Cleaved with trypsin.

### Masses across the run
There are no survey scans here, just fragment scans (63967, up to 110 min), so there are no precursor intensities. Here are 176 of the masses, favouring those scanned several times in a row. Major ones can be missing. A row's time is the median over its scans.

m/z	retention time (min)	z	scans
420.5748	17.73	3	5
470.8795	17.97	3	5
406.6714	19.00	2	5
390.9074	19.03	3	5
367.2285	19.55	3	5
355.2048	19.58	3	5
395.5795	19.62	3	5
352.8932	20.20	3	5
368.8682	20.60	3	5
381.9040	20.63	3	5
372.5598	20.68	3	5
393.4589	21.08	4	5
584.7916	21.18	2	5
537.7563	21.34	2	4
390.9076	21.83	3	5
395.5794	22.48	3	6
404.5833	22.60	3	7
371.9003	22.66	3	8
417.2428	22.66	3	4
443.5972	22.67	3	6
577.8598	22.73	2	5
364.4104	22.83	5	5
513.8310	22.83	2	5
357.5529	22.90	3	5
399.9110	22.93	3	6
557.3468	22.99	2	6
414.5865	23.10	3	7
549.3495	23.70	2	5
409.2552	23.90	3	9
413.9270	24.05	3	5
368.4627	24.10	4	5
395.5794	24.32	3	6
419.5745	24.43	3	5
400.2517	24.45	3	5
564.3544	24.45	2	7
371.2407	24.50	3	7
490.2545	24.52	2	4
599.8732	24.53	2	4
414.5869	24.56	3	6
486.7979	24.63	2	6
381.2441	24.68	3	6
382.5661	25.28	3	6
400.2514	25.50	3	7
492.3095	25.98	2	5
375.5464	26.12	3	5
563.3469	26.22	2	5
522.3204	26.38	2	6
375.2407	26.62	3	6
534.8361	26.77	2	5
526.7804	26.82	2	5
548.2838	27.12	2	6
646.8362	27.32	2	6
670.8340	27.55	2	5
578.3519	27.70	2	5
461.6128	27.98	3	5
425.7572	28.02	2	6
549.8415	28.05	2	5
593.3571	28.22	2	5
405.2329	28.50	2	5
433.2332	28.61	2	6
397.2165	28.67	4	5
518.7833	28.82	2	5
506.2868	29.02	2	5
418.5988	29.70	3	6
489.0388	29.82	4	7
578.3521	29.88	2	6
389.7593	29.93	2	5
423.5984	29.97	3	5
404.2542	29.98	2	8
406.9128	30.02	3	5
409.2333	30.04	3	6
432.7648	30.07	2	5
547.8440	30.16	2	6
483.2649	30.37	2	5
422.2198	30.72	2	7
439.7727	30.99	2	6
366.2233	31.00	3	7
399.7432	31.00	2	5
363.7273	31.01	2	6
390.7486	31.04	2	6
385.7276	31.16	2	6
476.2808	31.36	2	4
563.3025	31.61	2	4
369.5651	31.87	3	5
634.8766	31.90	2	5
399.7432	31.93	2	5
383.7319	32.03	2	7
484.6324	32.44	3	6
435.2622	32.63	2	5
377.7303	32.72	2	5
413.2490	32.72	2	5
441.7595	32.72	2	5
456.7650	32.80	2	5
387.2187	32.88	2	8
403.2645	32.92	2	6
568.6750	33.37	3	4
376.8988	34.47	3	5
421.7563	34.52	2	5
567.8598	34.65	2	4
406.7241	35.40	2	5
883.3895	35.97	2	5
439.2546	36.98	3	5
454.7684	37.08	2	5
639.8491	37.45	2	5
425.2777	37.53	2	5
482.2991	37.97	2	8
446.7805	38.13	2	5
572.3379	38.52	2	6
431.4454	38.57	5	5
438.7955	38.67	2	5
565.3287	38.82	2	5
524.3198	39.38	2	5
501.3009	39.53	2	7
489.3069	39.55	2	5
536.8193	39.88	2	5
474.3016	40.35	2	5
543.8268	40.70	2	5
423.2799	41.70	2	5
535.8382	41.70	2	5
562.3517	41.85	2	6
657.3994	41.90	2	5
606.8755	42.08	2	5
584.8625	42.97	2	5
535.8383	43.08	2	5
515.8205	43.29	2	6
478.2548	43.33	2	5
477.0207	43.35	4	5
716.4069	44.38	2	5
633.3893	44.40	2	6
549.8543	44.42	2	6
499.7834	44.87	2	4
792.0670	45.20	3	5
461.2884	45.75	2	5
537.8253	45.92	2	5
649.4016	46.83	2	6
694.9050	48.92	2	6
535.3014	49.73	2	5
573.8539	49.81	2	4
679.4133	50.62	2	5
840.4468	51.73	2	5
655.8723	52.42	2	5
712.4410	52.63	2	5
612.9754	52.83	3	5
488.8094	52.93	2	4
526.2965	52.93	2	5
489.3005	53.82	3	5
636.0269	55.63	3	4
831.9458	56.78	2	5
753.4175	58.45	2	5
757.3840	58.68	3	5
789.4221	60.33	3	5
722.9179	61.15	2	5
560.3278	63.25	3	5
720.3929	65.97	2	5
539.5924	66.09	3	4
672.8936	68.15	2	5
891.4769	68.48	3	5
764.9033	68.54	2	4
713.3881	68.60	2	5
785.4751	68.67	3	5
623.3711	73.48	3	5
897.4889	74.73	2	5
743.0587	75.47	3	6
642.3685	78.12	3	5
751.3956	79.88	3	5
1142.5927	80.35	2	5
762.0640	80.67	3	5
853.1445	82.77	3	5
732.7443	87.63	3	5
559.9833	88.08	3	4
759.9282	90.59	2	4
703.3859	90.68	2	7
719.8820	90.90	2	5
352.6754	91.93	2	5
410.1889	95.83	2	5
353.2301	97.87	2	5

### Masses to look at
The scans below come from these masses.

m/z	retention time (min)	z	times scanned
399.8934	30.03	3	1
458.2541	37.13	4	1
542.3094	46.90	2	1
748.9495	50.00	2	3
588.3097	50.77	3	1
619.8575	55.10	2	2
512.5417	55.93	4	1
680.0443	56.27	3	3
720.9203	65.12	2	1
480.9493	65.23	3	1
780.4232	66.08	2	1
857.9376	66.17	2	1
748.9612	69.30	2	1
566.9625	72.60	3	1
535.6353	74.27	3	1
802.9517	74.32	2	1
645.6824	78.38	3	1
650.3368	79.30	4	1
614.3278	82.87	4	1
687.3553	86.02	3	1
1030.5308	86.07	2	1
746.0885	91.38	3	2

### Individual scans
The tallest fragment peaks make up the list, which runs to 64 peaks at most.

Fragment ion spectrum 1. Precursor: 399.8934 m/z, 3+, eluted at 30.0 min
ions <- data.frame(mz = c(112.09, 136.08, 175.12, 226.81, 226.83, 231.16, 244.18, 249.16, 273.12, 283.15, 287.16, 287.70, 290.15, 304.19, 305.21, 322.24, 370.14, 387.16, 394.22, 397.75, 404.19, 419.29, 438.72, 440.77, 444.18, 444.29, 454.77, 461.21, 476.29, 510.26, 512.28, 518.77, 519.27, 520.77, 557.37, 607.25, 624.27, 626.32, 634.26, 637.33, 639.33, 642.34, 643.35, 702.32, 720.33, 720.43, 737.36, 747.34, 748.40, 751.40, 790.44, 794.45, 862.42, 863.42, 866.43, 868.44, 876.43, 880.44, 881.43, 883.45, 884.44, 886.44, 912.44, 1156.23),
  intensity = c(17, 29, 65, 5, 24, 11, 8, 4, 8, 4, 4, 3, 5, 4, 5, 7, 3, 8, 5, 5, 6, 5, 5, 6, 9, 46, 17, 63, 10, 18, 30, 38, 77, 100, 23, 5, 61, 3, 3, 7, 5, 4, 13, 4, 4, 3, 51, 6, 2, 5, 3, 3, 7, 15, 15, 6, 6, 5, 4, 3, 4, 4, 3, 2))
Best candidate: (+304.21)-RLYGNDR
How sure: very high
Annotation: imm R-NH3 (112.09) | imm Y (136.08) | y1 (175.12) | b1²⁺ (231.16) | y2-NH3 (273.12) | b2²⁺ (287.70) | y2 (290.15) | whole tag (305.21) | y3-NH3 (387.16) | precursor-NH3³⁺ (394.22) | b4²⁺ (397.75) | y3 (404.19) | y4-NH3 (444.18) | b5²⁺ (454.77) | y4 (461.21) | b6²⁺ (512.28) | b2-NH3 (557.37) | y5-NH3 (607.25) | y5 (624.27) | y6-NH3 (720.33) | b3-NH3 (720.43) | y6 (737.36)

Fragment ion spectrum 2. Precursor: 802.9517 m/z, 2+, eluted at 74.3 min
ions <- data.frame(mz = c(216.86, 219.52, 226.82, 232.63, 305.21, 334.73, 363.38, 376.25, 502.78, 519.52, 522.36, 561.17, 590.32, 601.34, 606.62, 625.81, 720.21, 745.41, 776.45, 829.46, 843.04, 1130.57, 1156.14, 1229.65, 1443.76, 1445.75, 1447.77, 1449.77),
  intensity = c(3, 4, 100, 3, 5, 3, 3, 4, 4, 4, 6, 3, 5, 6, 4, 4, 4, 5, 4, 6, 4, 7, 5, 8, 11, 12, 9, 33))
Best candidate: (+304.21)-AVTAEVEAALGNR
How sure: high
Annotation: whole tag (305.21) | b1 (376.25) | y6 (601.34) | b5 (776.45) | y8 (829.46) | y11 (1130.57) | y12 (1229.65)

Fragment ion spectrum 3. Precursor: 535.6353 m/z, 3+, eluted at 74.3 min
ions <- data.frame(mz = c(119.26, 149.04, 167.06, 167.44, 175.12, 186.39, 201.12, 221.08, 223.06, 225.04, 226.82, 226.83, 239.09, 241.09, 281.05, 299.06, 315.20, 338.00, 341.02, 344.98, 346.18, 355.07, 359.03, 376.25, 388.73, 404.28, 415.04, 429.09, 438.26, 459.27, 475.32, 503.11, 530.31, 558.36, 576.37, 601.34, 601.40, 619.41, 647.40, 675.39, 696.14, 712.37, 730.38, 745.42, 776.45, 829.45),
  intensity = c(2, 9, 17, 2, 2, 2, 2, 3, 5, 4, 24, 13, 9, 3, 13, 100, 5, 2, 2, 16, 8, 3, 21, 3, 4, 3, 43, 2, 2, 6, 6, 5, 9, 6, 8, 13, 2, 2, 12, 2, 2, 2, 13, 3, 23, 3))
The same neutral mass as scan 2, at another charge and at about the same time. The peaks in common include scan 2's b1, b5, y6 and y8.
Best candidate: (+304.21)-AVTAEVEAALGNR
How sure: very high
Annotation: y1 (175.12) | y3 (346.18) | b1 (376.25) | y4 (459.27) | b2 (475.32) | y5 (530.31) | b3-H2O (558.36) | b3 (576.37) | y6 (601.34) | a4 (619.41) | b4 (647.40) | y7-H2O (712.37) | y7 (730.38) | b5 (776.45) | y8 (829.45)

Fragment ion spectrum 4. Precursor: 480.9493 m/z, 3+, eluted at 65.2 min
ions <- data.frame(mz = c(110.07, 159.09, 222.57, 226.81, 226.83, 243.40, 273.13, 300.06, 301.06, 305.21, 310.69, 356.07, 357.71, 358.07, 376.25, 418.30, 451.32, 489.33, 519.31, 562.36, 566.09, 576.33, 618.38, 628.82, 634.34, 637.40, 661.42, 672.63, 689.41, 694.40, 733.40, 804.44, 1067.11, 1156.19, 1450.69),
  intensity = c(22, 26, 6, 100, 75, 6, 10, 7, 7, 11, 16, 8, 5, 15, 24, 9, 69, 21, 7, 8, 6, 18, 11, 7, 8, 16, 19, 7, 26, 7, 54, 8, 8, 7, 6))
Best candidate: (+304.21)-AIEDAWK(+304.21)
How sure: very high
Annotation: imm W (159.09) | whole tag (305.21) | y2-NH3²⁺ (310.69) | b1 (376.25) | y1 (451.32) | b2 (489.33) | b3 (618.38) | y2 (637.40) | b4 (733.40) | b5 (804.44)

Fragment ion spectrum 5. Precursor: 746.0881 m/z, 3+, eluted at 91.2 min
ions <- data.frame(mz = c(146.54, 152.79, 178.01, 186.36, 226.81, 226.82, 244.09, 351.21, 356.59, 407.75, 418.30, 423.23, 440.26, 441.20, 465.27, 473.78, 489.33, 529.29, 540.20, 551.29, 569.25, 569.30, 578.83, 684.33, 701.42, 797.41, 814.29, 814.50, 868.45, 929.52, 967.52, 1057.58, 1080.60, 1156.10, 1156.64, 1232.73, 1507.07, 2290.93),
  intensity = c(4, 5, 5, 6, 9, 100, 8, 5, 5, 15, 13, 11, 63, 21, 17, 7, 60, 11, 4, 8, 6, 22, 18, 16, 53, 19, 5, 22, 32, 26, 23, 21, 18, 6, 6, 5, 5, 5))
Best candidate: (+304.21)-IAPDLDQVLVALDEPPAR
How sure: very high
Annotation: int(DQ) (244.09) | b1 (418.30) | y4-NH3 (423.23) | y4 (440.26) | int(PDLD) (441.20) | b2 (489.33) | y5-H2O (551.29) | int(PDLDQ) (569.25) | y5 (569.30) | y6 (684.33) | b4 (701.42) | y7 (797.41) | b5 (814.50) | y8 (868.45) | b6 (929.52) | y9 (967.52) | b7 (1057.58) | y10 (1080.60) | b8 (1156.64)

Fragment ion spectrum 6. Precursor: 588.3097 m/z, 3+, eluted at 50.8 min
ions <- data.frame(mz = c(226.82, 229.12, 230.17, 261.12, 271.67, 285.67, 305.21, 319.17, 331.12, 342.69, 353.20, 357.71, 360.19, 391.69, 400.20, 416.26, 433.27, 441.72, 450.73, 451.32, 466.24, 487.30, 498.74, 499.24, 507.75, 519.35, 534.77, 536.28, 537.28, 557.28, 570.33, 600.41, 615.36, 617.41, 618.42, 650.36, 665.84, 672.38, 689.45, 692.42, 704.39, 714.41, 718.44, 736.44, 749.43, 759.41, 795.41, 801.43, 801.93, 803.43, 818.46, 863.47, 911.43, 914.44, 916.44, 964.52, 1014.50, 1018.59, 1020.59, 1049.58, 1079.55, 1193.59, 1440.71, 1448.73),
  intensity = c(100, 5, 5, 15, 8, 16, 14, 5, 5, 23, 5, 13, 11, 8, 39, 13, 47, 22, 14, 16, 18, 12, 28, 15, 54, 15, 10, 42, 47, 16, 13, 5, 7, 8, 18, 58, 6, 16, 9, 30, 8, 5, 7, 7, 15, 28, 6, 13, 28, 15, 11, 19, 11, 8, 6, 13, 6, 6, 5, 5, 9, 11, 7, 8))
Best candidate: (+304.21)-QHNDTNVLAFGSR
How sure: very high
Annotation: b2²⁺ (285.67) | whole tag (305.21) | y3 (319.17) | int(NDT) (331.12) | b3²⁺ (342.69) | b4-NH3²⁺ (391.69) | b4²⁺ (400.20) | b1 (433.27) | b5-H2O²⁺ (441.72) | b5²⁺ (450.73) | y4 (466.24) | b6-H2O²⁺ (498.74) | b6-NH3²⁺ (499.24) | b6²⁺ (507.75) | y5 (537.28) | b7²⁺ (557.28) | b2 (570.33) | y6 (650.36) | y7 (749.43) | y8 (863.47) | y9 (964.52) | y10 (1079.55) | y11 (1193.59)

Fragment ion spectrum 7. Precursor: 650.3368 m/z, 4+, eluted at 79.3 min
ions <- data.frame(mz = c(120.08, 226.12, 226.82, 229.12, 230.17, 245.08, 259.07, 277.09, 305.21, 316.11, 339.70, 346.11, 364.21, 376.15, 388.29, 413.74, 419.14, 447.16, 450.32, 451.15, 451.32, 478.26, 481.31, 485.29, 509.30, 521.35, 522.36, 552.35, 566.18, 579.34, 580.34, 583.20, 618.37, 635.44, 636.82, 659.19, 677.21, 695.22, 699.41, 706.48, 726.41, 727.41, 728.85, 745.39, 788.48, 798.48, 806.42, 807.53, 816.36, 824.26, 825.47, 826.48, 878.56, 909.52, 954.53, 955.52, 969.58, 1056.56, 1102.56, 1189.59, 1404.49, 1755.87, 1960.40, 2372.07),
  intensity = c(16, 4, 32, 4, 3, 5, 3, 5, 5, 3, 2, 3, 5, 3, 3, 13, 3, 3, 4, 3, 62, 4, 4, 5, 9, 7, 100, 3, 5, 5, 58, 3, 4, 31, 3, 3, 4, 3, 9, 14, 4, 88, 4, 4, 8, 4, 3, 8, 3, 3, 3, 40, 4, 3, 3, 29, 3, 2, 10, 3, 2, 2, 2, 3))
Best candidate: (+304.21)-GFAFVEM(+15.99)STDDEAATAIAK(+304.21)
How sure: very high
Annotation: imm F (120.08) | int(VE) (229.12) | int(DE) (245.08) | int(EM(+15.99)-H2O) (259.07) | int(EM(+15.99)) (277.09) | whole tag (305.21) | int(DEA) (316.11) | int(VEM(+15.99)) (376.15) | int(STDD) (419.14) | int(M(+15.99)STD) (451.15) | y1 (451.32) | a2 (481.31) | b2 (509.30) | y2 (522.36) | a3 (552.35) | b3 (580.34) | y3 (635.44) | a4 (699.41) | y4 (706.48) | b4 (727.41) | a5 (798.48) | y5 (807.53) | b5 (826.48) | y6 (878.56) | b6 (955.52) | b7 (1102.56) | b8 (1189.59)

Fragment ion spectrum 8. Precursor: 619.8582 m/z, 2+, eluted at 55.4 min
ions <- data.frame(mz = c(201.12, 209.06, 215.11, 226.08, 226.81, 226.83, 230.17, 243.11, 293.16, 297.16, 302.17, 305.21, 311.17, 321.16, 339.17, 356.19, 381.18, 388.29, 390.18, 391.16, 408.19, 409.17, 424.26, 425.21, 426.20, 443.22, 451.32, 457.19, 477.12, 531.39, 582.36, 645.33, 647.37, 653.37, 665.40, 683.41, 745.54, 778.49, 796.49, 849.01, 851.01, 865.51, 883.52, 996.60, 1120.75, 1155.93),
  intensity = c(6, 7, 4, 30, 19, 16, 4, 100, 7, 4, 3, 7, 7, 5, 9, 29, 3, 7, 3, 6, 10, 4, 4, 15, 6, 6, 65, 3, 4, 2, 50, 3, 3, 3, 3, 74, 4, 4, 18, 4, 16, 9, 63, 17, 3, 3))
Best candidate: NQISLTMK(+304.21)
How sure: very high
Annotation: int(IS) (201.12) | a2 (215.11) | b2-NH3 (226.08) | b2 (243.11) | int(SLT) (302.17) | whole tag (305.21) | b3-NH3 (339.17) | b3 (356.19) | b4-H2O (425.21) | b4-NH3 (426.20) | b4 (443.22) | y1 (451.32) | y2 (582.36) | y3-H2O (665.40) | y3 (683.41) | y4-H2O (778.49) | y4 (796.49) | y5-H2O (865.51) | y5 (883.52) | y6 (996.60)

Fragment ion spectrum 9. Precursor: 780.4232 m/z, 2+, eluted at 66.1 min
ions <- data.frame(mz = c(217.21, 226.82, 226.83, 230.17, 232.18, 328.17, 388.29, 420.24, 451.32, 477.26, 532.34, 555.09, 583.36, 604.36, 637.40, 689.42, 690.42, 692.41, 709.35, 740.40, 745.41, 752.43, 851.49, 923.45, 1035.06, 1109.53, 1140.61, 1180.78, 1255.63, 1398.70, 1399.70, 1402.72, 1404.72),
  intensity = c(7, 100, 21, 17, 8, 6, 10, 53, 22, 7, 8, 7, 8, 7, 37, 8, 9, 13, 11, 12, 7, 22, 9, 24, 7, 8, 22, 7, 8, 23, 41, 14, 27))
Best candidate: (+304.21)-N(+0.98)GMTVDWK(+304.21)
How sure: very high
Annotation: b1 (420.24) | y1 (451.32) | b2 (477.26) | y2 (637.40) | b4 (709.35) | y3 (752.43) | y4 (851.49) | b6 (923.45) | b7 (1109.53) | y7 (1140.61)

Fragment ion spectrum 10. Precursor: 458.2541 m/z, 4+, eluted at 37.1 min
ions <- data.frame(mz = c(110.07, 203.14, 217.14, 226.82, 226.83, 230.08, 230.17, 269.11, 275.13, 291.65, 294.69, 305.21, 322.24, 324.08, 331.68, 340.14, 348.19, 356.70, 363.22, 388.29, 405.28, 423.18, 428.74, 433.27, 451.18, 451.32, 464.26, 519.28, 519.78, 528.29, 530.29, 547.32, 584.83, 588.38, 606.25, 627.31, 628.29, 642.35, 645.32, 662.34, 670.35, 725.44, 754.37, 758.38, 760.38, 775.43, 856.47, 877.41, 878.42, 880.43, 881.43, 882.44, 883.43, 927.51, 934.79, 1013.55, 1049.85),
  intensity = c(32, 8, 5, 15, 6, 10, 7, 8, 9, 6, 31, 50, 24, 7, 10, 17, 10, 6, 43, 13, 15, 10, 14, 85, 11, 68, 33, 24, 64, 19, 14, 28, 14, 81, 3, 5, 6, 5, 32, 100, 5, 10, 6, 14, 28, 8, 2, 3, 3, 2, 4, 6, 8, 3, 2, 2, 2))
Best candidate: (+304.21)-QNDLQAMHHK(+304.21)
How sure: very high
Annotation: imm H (110.07) | int(ND) (230.08) | int(MH) (269.11) | int(HH) (275.13) | y2²⁺ (294.69) | whole tag (305.21) | int(AMH) (340.14) | y3²⁺ (363.22) | a1 (405.28) | y4²⁺ (428.74) | b1 (433.27) | y1 (451.32) | y5²⁺ (464.26) | y6-NH3²⁺ (519.78) | y6²⁺ (528.29) | b2-NH3 (530.29) | b2 (547.32) | y7²⁺ (584.83) | y2 (588.38) | y8²⁺ (642.35) | b3-NH3 (645.32) | b3 (662.34) | y3 (725.44) | b4 (775.43) | y4 (856.47) | y5 (927.51)

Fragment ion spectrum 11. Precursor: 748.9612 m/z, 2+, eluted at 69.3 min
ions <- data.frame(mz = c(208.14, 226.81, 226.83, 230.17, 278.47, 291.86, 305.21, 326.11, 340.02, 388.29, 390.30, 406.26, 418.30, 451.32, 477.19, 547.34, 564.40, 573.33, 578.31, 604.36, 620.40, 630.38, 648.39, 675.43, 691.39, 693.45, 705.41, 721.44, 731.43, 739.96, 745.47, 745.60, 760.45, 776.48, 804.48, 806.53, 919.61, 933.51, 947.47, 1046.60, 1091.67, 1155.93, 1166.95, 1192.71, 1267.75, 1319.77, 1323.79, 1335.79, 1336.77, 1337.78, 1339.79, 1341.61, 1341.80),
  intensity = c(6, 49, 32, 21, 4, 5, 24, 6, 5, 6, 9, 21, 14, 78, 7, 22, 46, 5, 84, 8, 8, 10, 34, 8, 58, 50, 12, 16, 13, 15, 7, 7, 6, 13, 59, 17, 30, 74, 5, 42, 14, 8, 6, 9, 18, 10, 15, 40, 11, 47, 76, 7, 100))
Best candidate: (+304.21)-TGDLIEIK(+304.21)
How sure: very high
Annotation: whole tag (305.21) | b1 (406.26) | y1 (451.32) | y2 (564.40) | b3 (578.31) | y3-H2O (675.43) | b4 (691.39) | y3 (693.45) | precursor-H2O²⁺ (739.96) | a5 (776.48) | b5 (804.48) | y4 (806.53) | y5 (919.61) | b6 (933.51) | b7 (1046.60) | y7 (1091.67)

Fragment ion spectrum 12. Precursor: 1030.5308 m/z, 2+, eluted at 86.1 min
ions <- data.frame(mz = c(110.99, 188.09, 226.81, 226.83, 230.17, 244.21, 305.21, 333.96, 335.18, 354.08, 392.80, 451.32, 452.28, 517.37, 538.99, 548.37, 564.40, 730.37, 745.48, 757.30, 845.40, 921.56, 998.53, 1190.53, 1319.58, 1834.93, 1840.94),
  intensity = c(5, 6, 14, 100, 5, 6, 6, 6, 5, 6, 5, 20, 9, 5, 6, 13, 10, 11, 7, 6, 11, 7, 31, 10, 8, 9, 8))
Best candidate: (+304.21)-FYDDM(+15.99)FDELLK(+304.21)
How sure: very high
Annotation: whole tag (305.21) | y1 (451.32) | b1 (452.28) | y2 (564.40) | b3 (730.37) | b4 (845.40) | y5 (921.56) | precursor-CH4SO²⁺ (998.53) | b7-CH4SO (1190.53) | b8-CH4SO (1319.58)

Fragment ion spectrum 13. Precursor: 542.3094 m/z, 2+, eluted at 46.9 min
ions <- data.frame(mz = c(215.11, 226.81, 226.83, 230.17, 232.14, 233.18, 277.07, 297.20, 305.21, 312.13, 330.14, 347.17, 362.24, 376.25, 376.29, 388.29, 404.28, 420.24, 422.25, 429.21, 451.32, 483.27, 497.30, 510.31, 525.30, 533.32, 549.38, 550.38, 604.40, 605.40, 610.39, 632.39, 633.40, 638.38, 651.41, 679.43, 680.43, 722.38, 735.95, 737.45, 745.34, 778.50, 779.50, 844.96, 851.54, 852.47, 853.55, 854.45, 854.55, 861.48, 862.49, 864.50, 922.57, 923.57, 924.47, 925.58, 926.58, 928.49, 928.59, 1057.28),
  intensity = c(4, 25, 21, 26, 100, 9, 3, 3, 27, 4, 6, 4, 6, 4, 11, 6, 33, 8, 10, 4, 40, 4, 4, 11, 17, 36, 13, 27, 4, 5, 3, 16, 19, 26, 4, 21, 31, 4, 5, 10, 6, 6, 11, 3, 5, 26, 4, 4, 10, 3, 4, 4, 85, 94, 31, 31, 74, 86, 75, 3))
Best candidate: (+304.21)-GYLVDGR
How sure: high
Annotation: y2-NH3 (215.11) | y2 (232.14) | whole tag (305.21) | y3-NH3 (330.14) | y3 (347.17) | b1 (362.24) | y4-NH3 (429.21) | a2 (497.30) | b2 (525.30) | a3 (610.39) | b3 (638.38) | y6 (722.38) | b4 (737.45) | b5 (852.47)

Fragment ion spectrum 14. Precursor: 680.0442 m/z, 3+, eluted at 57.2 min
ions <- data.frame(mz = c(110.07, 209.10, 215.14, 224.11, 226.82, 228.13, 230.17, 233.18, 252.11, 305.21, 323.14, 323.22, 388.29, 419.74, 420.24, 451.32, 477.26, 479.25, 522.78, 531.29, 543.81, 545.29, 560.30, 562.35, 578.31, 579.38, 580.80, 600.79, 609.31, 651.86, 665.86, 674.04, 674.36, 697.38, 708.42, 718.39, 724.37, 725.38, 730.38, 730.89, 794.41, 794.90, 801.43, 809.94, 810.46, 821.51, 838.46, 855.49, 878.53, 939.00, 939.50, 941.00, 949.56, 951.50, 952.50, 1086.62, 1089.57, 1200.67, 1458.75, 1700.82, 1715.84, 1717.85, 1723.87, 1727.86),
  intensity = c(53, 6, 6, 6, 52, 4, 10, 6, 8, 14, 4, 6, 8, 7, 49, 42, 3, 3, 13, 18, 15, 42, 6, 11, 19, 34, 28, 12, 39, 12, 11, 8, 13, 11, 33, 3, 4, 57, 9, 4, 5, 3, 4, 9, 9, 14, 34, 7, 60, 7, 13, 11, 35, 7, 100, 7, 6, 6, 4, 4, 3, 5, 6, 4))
Best candidate: (+304.21)-DGTFINHAGLEQK(+304.21)
How sure: very high
Annotation: imm H (110.07) | int(HA) (209.10) | int(NH-CO) (224.11) | int(IN) (228.13) | int(NH) (252.11) | whole tag (305.21) | int(NHA) (323.14) | b1 (420.24) | y1 (451.32) | b2 (477.26) | y7²⁺ (543.81) | b7²⁺ (545.29) | b3-H2O (560.30) | y2-NH3 (562.35) | b3 (578.31) | y2 (579.38) | b8²⁺ (580.80) | b9²⁺ (609.31) | b10²⁺ (665.86) | precursor-H2O³⁺ (674.04) | precursor-NH3³⁺ (674.36) | a4 (697.38) | y3 (708.42) | b4 (725.38) | b11²⁺ (730.38) | b12²⁺ (794.41) | y12-NH3²⁺ (801.43) | y12²⁺ (809.94) | a5 (810.46) | y4 (821.51) | b5 (838.46) | y5 (878.53) | y6 (949.56) | b6 (952.50) | y7 (1086.62) | b7 (1089.57) | y8 (1200.67)

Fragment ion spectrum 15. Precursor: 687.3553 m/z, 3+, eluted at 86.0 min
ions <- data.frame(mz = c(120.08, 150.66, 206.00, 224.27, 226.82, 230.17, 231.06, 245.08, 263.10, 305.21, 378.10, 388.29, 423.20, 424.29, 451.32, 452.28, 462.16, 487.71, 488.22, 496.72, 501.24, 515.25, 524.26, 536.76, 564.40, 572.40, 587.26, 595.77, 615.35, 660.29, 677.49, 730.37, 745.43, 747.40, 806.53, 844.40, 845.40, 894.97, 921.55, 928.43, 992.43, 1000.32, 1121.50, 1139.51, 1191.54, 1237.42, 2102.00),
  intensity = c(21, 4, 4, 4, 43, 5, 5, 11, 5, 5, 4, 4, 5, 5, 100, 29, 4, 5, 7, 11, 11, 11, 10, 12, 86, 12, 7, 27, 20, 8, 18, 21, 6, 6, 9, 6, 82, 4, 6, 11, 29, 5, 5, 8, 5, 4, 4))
Same neutral mass as scan 12, in a different charge state and at about the same time. Recurring here: that scan's b1, b3, b4, y1, y2 and y5.
Best candidate: (+304.21)-FYDDM(+15.99)FDELLK(+304.21)
How sure: very high
Annotation: imm F (120.08) | int(DD) (231.06) | int(DE) (245.08) | int(FD) (263.10) | whole tag (305.21) | int(DDM(+15.99)) (378.10) | a1 (424.29) | y1 (451.32) | b1 (452.28) | y2 (564.40) | b2 (615.35) | y3 (677.49) | b3 (730.37) | y4 (806.53) | b4 (845.40) | y5 (921.55) | b5-CH4SO (928.43) | b5 (992.43) | b6 (1139.51)

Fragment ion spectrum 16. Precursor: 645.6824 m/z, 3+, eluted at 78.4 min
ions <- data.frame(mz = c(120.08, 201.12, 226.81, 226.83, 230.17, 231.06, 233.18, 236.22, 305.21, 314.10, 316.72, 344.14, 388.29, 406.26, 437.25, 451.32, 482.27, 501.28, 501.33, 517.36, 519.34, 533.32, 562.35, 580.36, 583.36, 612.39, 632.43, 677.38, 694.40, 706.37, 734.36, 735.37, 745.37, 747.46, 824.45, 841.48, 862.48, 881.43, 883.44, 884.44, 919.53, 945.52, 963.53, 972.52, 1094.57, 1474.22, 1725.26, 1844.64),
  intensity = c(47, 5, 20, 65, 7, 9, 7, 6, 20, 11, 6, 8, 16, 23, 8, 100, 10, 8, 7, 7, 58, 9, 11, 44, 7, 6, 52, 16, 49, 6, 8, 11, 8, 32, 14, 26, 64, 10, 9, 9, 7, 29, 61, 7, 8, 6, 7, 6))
Best candidate: (+304.21)-TLIDDTMFNEK(+304.21)
How sure: very high
Annotation: imm F (120.08) | int(DD) (231.06) | whole tag (305.21) | int(IDD) (344.14) | b1 (406.26) | y1 (451.32) | b2-H2O (501.33) | b2 (519.34) | y2-H2O (562.35) | y2 (580.36) | b3 (632.43) | y3-NH3 (677.38) | y3 (694.40) | b4 (747.46) | y4-NH3 (824.45) | y4 (841.48) | b5 (862.48) | b6-H2O (945.52) | b6 (963.53) | b7 (1094.57)

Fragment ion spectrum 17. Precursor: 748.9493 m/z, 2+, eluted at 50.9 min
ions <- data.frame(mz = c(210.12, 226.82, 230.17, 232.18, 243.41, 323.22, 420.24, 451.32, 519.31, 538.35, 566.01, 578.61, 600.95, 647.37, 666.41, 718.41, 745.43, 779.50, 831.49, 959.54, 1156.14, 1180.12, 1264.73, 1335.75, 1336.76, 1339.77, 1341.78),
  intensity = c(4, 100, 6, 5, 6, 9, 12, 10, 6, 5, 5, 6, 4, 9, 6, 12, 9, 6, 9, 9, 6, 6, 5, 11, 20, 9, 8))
Best candidate: (+304.21)-DVQALQSK(+304.21)
How sure: very high
Annotation: b1 (420.24) | y1 (451.32) | b2 (519.31) | y2 (538.35) | b3 (647.37) | y3 (666.41) | b4 (718.41) | y4 (779.50) | b5 (831.49) | b6 (959.54)

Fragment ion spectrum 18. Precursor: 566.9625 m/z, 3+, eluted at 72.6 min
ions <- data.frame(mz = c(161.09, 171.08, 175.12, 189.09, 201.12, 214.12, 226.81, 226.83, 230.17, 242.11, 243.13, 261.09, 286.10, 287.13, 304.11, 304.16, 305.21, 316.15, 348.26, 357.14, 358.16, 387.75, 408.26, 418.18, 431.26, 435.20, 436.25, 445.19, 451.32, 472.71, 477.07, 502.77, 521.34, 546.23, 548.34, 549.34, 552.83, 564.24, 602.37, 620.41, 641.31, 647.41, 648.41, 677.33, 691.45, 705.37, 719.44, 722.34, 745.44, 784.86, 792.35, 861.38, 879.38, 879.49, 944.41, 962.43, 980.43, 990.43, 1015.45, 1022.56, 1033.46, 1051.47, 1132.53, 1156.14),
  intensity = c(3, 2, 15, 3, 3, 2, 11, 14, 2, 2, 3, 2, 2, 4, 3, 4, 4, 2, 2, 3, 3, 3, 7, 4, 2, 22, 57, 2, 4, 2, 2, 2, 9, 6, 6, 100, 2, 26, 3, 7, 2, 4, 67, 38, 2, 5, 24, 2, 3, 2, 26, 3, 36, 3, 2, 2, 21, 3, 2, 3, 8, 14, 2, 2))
Best candidate: (+304.21)-MLVATSDLEMER
How sure: very high
Annotation: int(TS-CO) (161.09) | int(TS-H2O) (171.08) | y1 (175.12) | int(TS) (189.09) | int(LE) (243.13) | int(EM) (261.09) | int(TSD-H2O) (286.10) | y2-NH3 (287.13) | int(TSD) (304.11) | y2 (304.16) | whole tag (305.21) | int(SDL) (316.15) | int(DLE) (358.16) | a1 (408.26) | y3-NH3 (418.18) | y3 (435.20) | b1 (436.25) | int(SDLE) (445.19) | a2 (521.34) | y4-H2O (546.23) | b2 (549.34) | y4 (564.24) | a3 (620.41) | b3 (648.41) | y5 (677.33) | a4 (691.45) | b4 (719.44) | y6 (792.35) | y7-H2O (861.38) | y7 (879.38) | y8-H2O (962.43) | y8 (980.43) | b7 (1022.56) | y9-H2O (1033.46) | y9 (1051.47) | y10-H2O (1132.53)

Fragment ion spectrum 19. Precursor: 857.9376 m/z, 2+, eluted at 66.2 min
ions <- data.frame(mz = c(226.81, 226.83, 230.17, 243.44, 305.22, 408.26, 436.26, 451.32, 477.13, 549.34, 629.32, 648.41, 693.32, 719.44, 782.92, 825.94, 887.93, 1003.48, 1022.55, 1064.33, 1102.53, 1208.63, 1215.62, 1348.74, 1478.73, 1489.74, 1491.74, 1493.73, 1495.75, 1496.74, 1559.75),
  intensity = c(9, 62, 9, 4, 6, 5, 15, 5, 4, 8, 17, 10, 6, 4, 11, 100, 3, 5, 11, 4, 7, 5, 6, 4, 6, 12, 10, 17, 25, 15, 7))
Compared with scan 18, this peptide measures about 15.99 Da heavier. Recurring here: that scan's b1, b2, b3, b4 and b7. Moved by the same mass: scan 18's y5 to 693.32.
Best candidate: (+304.21)-MLVATSDLEM(+15.99)ER
How sure: high
Annotation: whole tag (305.22) | a1 (408.26) | b1 (436.26) | b2 (549.34) | y5-CH4SO (629.32) | b3 (648.41) | y5 (693.32) | b4 (719.44) | precursor-CH4SO²⁺ (825.94) | y9-CH4SO (1003.48) | b7 (1022.55) | y10-CH4SO (1102.53) | y11-CH4SO (1215.62)

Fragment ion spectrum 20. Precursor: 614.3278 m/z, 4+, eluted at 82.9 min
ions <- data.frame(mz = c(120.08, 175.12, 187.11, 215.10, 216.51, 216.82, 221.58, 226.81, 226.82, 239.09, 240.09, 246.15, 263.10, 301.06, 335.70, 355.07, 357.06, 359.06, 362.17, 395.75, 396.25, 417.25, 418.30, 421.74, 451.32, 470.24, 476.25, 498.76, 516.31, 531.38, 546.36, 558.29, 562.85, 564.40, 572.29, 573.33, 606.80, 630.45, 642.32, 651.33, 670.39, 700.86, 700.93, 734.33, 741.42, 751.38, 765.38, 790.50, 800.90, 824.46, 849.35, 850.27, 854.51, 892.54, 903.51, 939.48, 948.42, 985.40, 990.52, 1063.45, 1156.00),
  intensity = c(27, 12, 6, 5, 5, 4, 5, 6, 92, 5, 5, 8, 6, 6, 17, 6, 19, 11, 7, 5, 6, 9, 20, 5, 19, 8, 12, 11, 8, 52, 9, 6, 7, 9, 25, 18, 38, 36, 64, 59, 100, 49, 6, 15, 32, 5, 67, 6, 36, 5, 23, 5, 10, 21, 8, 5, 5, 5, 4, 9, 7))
Best candidate: (+304.21)-GPVEHDGFSAVEAIAPGVIER
How sure: high
Annotation: imm F (120.08) | y1 (175.12) | y6²⁺ (335.70) | y3 (417.25) | b6²⁺ (470.24) | b7²⁺ (498.76) | y4 (516.31) | b8²⁺ (572.29) | y5 (573.33) | b9-H2O²⁺ (606.80) | b10-H2O²⁺ (642.32) | b10²⁺ (651.33) | y6 (670.39) | b11²⁺ (700.86) | y7 (741.42) | b12²⁺ (765.38) | b13²⁺ (800.90) | b5 (824.46) | y8 (854.51) | b6 (939.48)

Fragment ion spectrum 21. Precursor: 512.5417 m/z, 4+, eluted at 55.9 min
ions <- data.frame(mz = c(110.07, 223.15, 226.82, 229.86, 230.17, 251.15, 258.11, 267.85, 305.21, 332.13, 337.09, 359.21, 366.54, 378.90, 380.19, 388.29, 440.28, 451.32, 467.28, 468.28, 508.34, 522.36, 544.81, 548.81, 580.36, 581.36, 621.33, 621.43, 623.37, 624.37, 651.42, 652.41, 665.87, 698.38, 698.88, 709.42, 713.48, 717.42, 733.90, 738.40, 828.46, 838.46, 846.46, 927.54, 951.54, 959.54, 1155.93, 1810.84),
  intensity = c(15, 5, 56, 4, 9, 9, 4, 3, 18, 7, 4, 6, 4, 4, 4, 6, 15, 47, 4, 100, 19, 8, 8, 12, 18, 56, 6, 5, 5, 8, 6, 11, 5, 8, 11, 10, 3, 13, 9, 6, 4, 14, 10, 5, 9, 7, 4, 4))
Best candidate: (+304.21)-YIAGEIHIEHEK(+304.21)
How sure: very high
Annotation: imm H (110.07) | int(IH-CO) (223.15) | int(IH) (251.15) | int(AGE) (258.11) | whole tag (305.21) | y3²⁺ (359.21) | int(EIH) (380.19) | a1 (440.28) | y1 (451.32) | b1 (468.28) | b7²⁺ (544.81) | y6²⁺ (548.81) | y2 (580.36) | b2 (581.36) | b9²⁺ (665.87) | y9²⁺ (698.38) | y9²⁺ isotope (698.88) | b4 (709.42) | y3 (717.42) | y10²⁺ (733.90) | y4-H2O (828.46) | b5 (838.46) | y4 (846.46) | b6 (951.54) | y5 (959.54)

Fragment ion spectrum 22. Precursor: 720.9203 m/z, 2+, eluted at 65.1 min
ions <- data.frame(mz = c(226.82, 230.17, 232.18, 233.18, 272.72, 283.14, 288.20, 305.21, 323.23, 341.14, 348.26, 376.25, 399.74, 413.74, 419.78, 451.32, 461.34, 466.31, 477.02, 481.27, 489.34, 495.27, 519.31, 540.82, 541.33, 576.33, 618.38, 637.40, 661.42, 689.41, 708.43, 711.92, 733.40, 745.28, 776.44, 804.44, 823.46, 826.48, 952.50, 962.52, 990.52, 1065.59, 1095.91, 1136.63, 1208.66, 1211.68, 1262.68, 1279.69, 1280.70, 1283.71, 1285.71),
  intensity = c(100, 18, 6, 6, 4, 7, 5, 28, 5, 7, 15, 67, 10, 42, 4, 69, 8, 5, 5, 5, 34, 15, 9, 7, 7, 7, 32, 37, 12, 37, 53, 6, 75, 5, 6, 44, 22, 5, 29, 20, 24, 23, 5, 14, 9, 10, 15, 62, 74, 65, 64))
Same neutral mass as scan 4, in a different charge state and at about the same time. The peaks in common include that scan's b1, b2, b3, b4, b5, y1 and y2.
Best candidate: (+304.21)-AIEDAWK(+304.21)
How sure: very high
Annotation: whole tag (305.21) | a1 (348.26) | b1 (376.25) | y1 (451.32) | a2 (461.34) | b2 (489.34) | b3 (618.38) | y2 (637.40) | y3 (708.43) | precursor-H2O²⁺ (711.92) | b4 (733.40) | b5 (804.44) | y4 (823.46) | y5 (952.50) | b6 (990.52) | y6 (1065.59)

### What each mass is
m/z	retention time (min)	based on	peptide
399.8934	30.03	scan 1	(+304.21)-RLYGNDR
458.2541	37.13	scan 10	(+304.21)-QNDLQAMHHK(+304.21)
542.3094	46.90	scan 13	(+304.21)-GYLVDGR
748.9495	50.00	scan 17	(+304.21)-DVQALQSK(+304.21)
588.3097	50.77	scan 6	(+304.21)-QHNDTNVLAFGSR
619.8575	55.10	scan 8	NQISLTMK(+304.21)
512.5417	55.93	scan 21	(+304.21)-YIAGEIHIEHEK(+304.21)
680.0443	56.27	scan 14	(+304.21)-DGTFINHAGLEQK(+304.21)
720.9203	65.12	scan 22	(+304.21)-AIEDAWK(+304.21)
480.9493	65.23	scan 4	(+304.21)-AIEDAWK(+304.21)
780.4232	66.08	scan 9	(+304.21)-N(+0.98)GMTVDWK(+304.21)
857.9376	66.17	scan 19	(+304.21)-MLVATSDLEM(+15.99)ER
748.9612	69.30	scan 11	(+304.21)-TGDLIEIK(+304.21)
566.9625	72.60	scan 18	(+304.21)-MLVATSDLEMER
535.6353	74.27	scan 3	(+304.21)-AVTAEVEAALGNR
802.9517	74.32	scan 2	(+304.21)-AVTAEVEAALGNR
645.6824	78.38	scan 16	(+304.21)-TLIDDTMFNEK(+304.21)
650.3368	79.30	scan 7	(+304.21)-GFAFVEM(+15.99)STDDEAATAIAK(+304.21)
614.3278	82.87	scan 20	(+304.21)-GPVEHDGFSAVEAIAPGVIER
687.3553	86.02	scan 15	(+304.21)-FYDDM(+15.99)FDELLK(+304.21)
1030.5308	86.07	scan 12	(+304.21)-FYDDM(+15.99)FDELLK(+304.21)
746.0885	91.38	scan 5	(+304.21)-IAPDLDQVLVALDEPPAR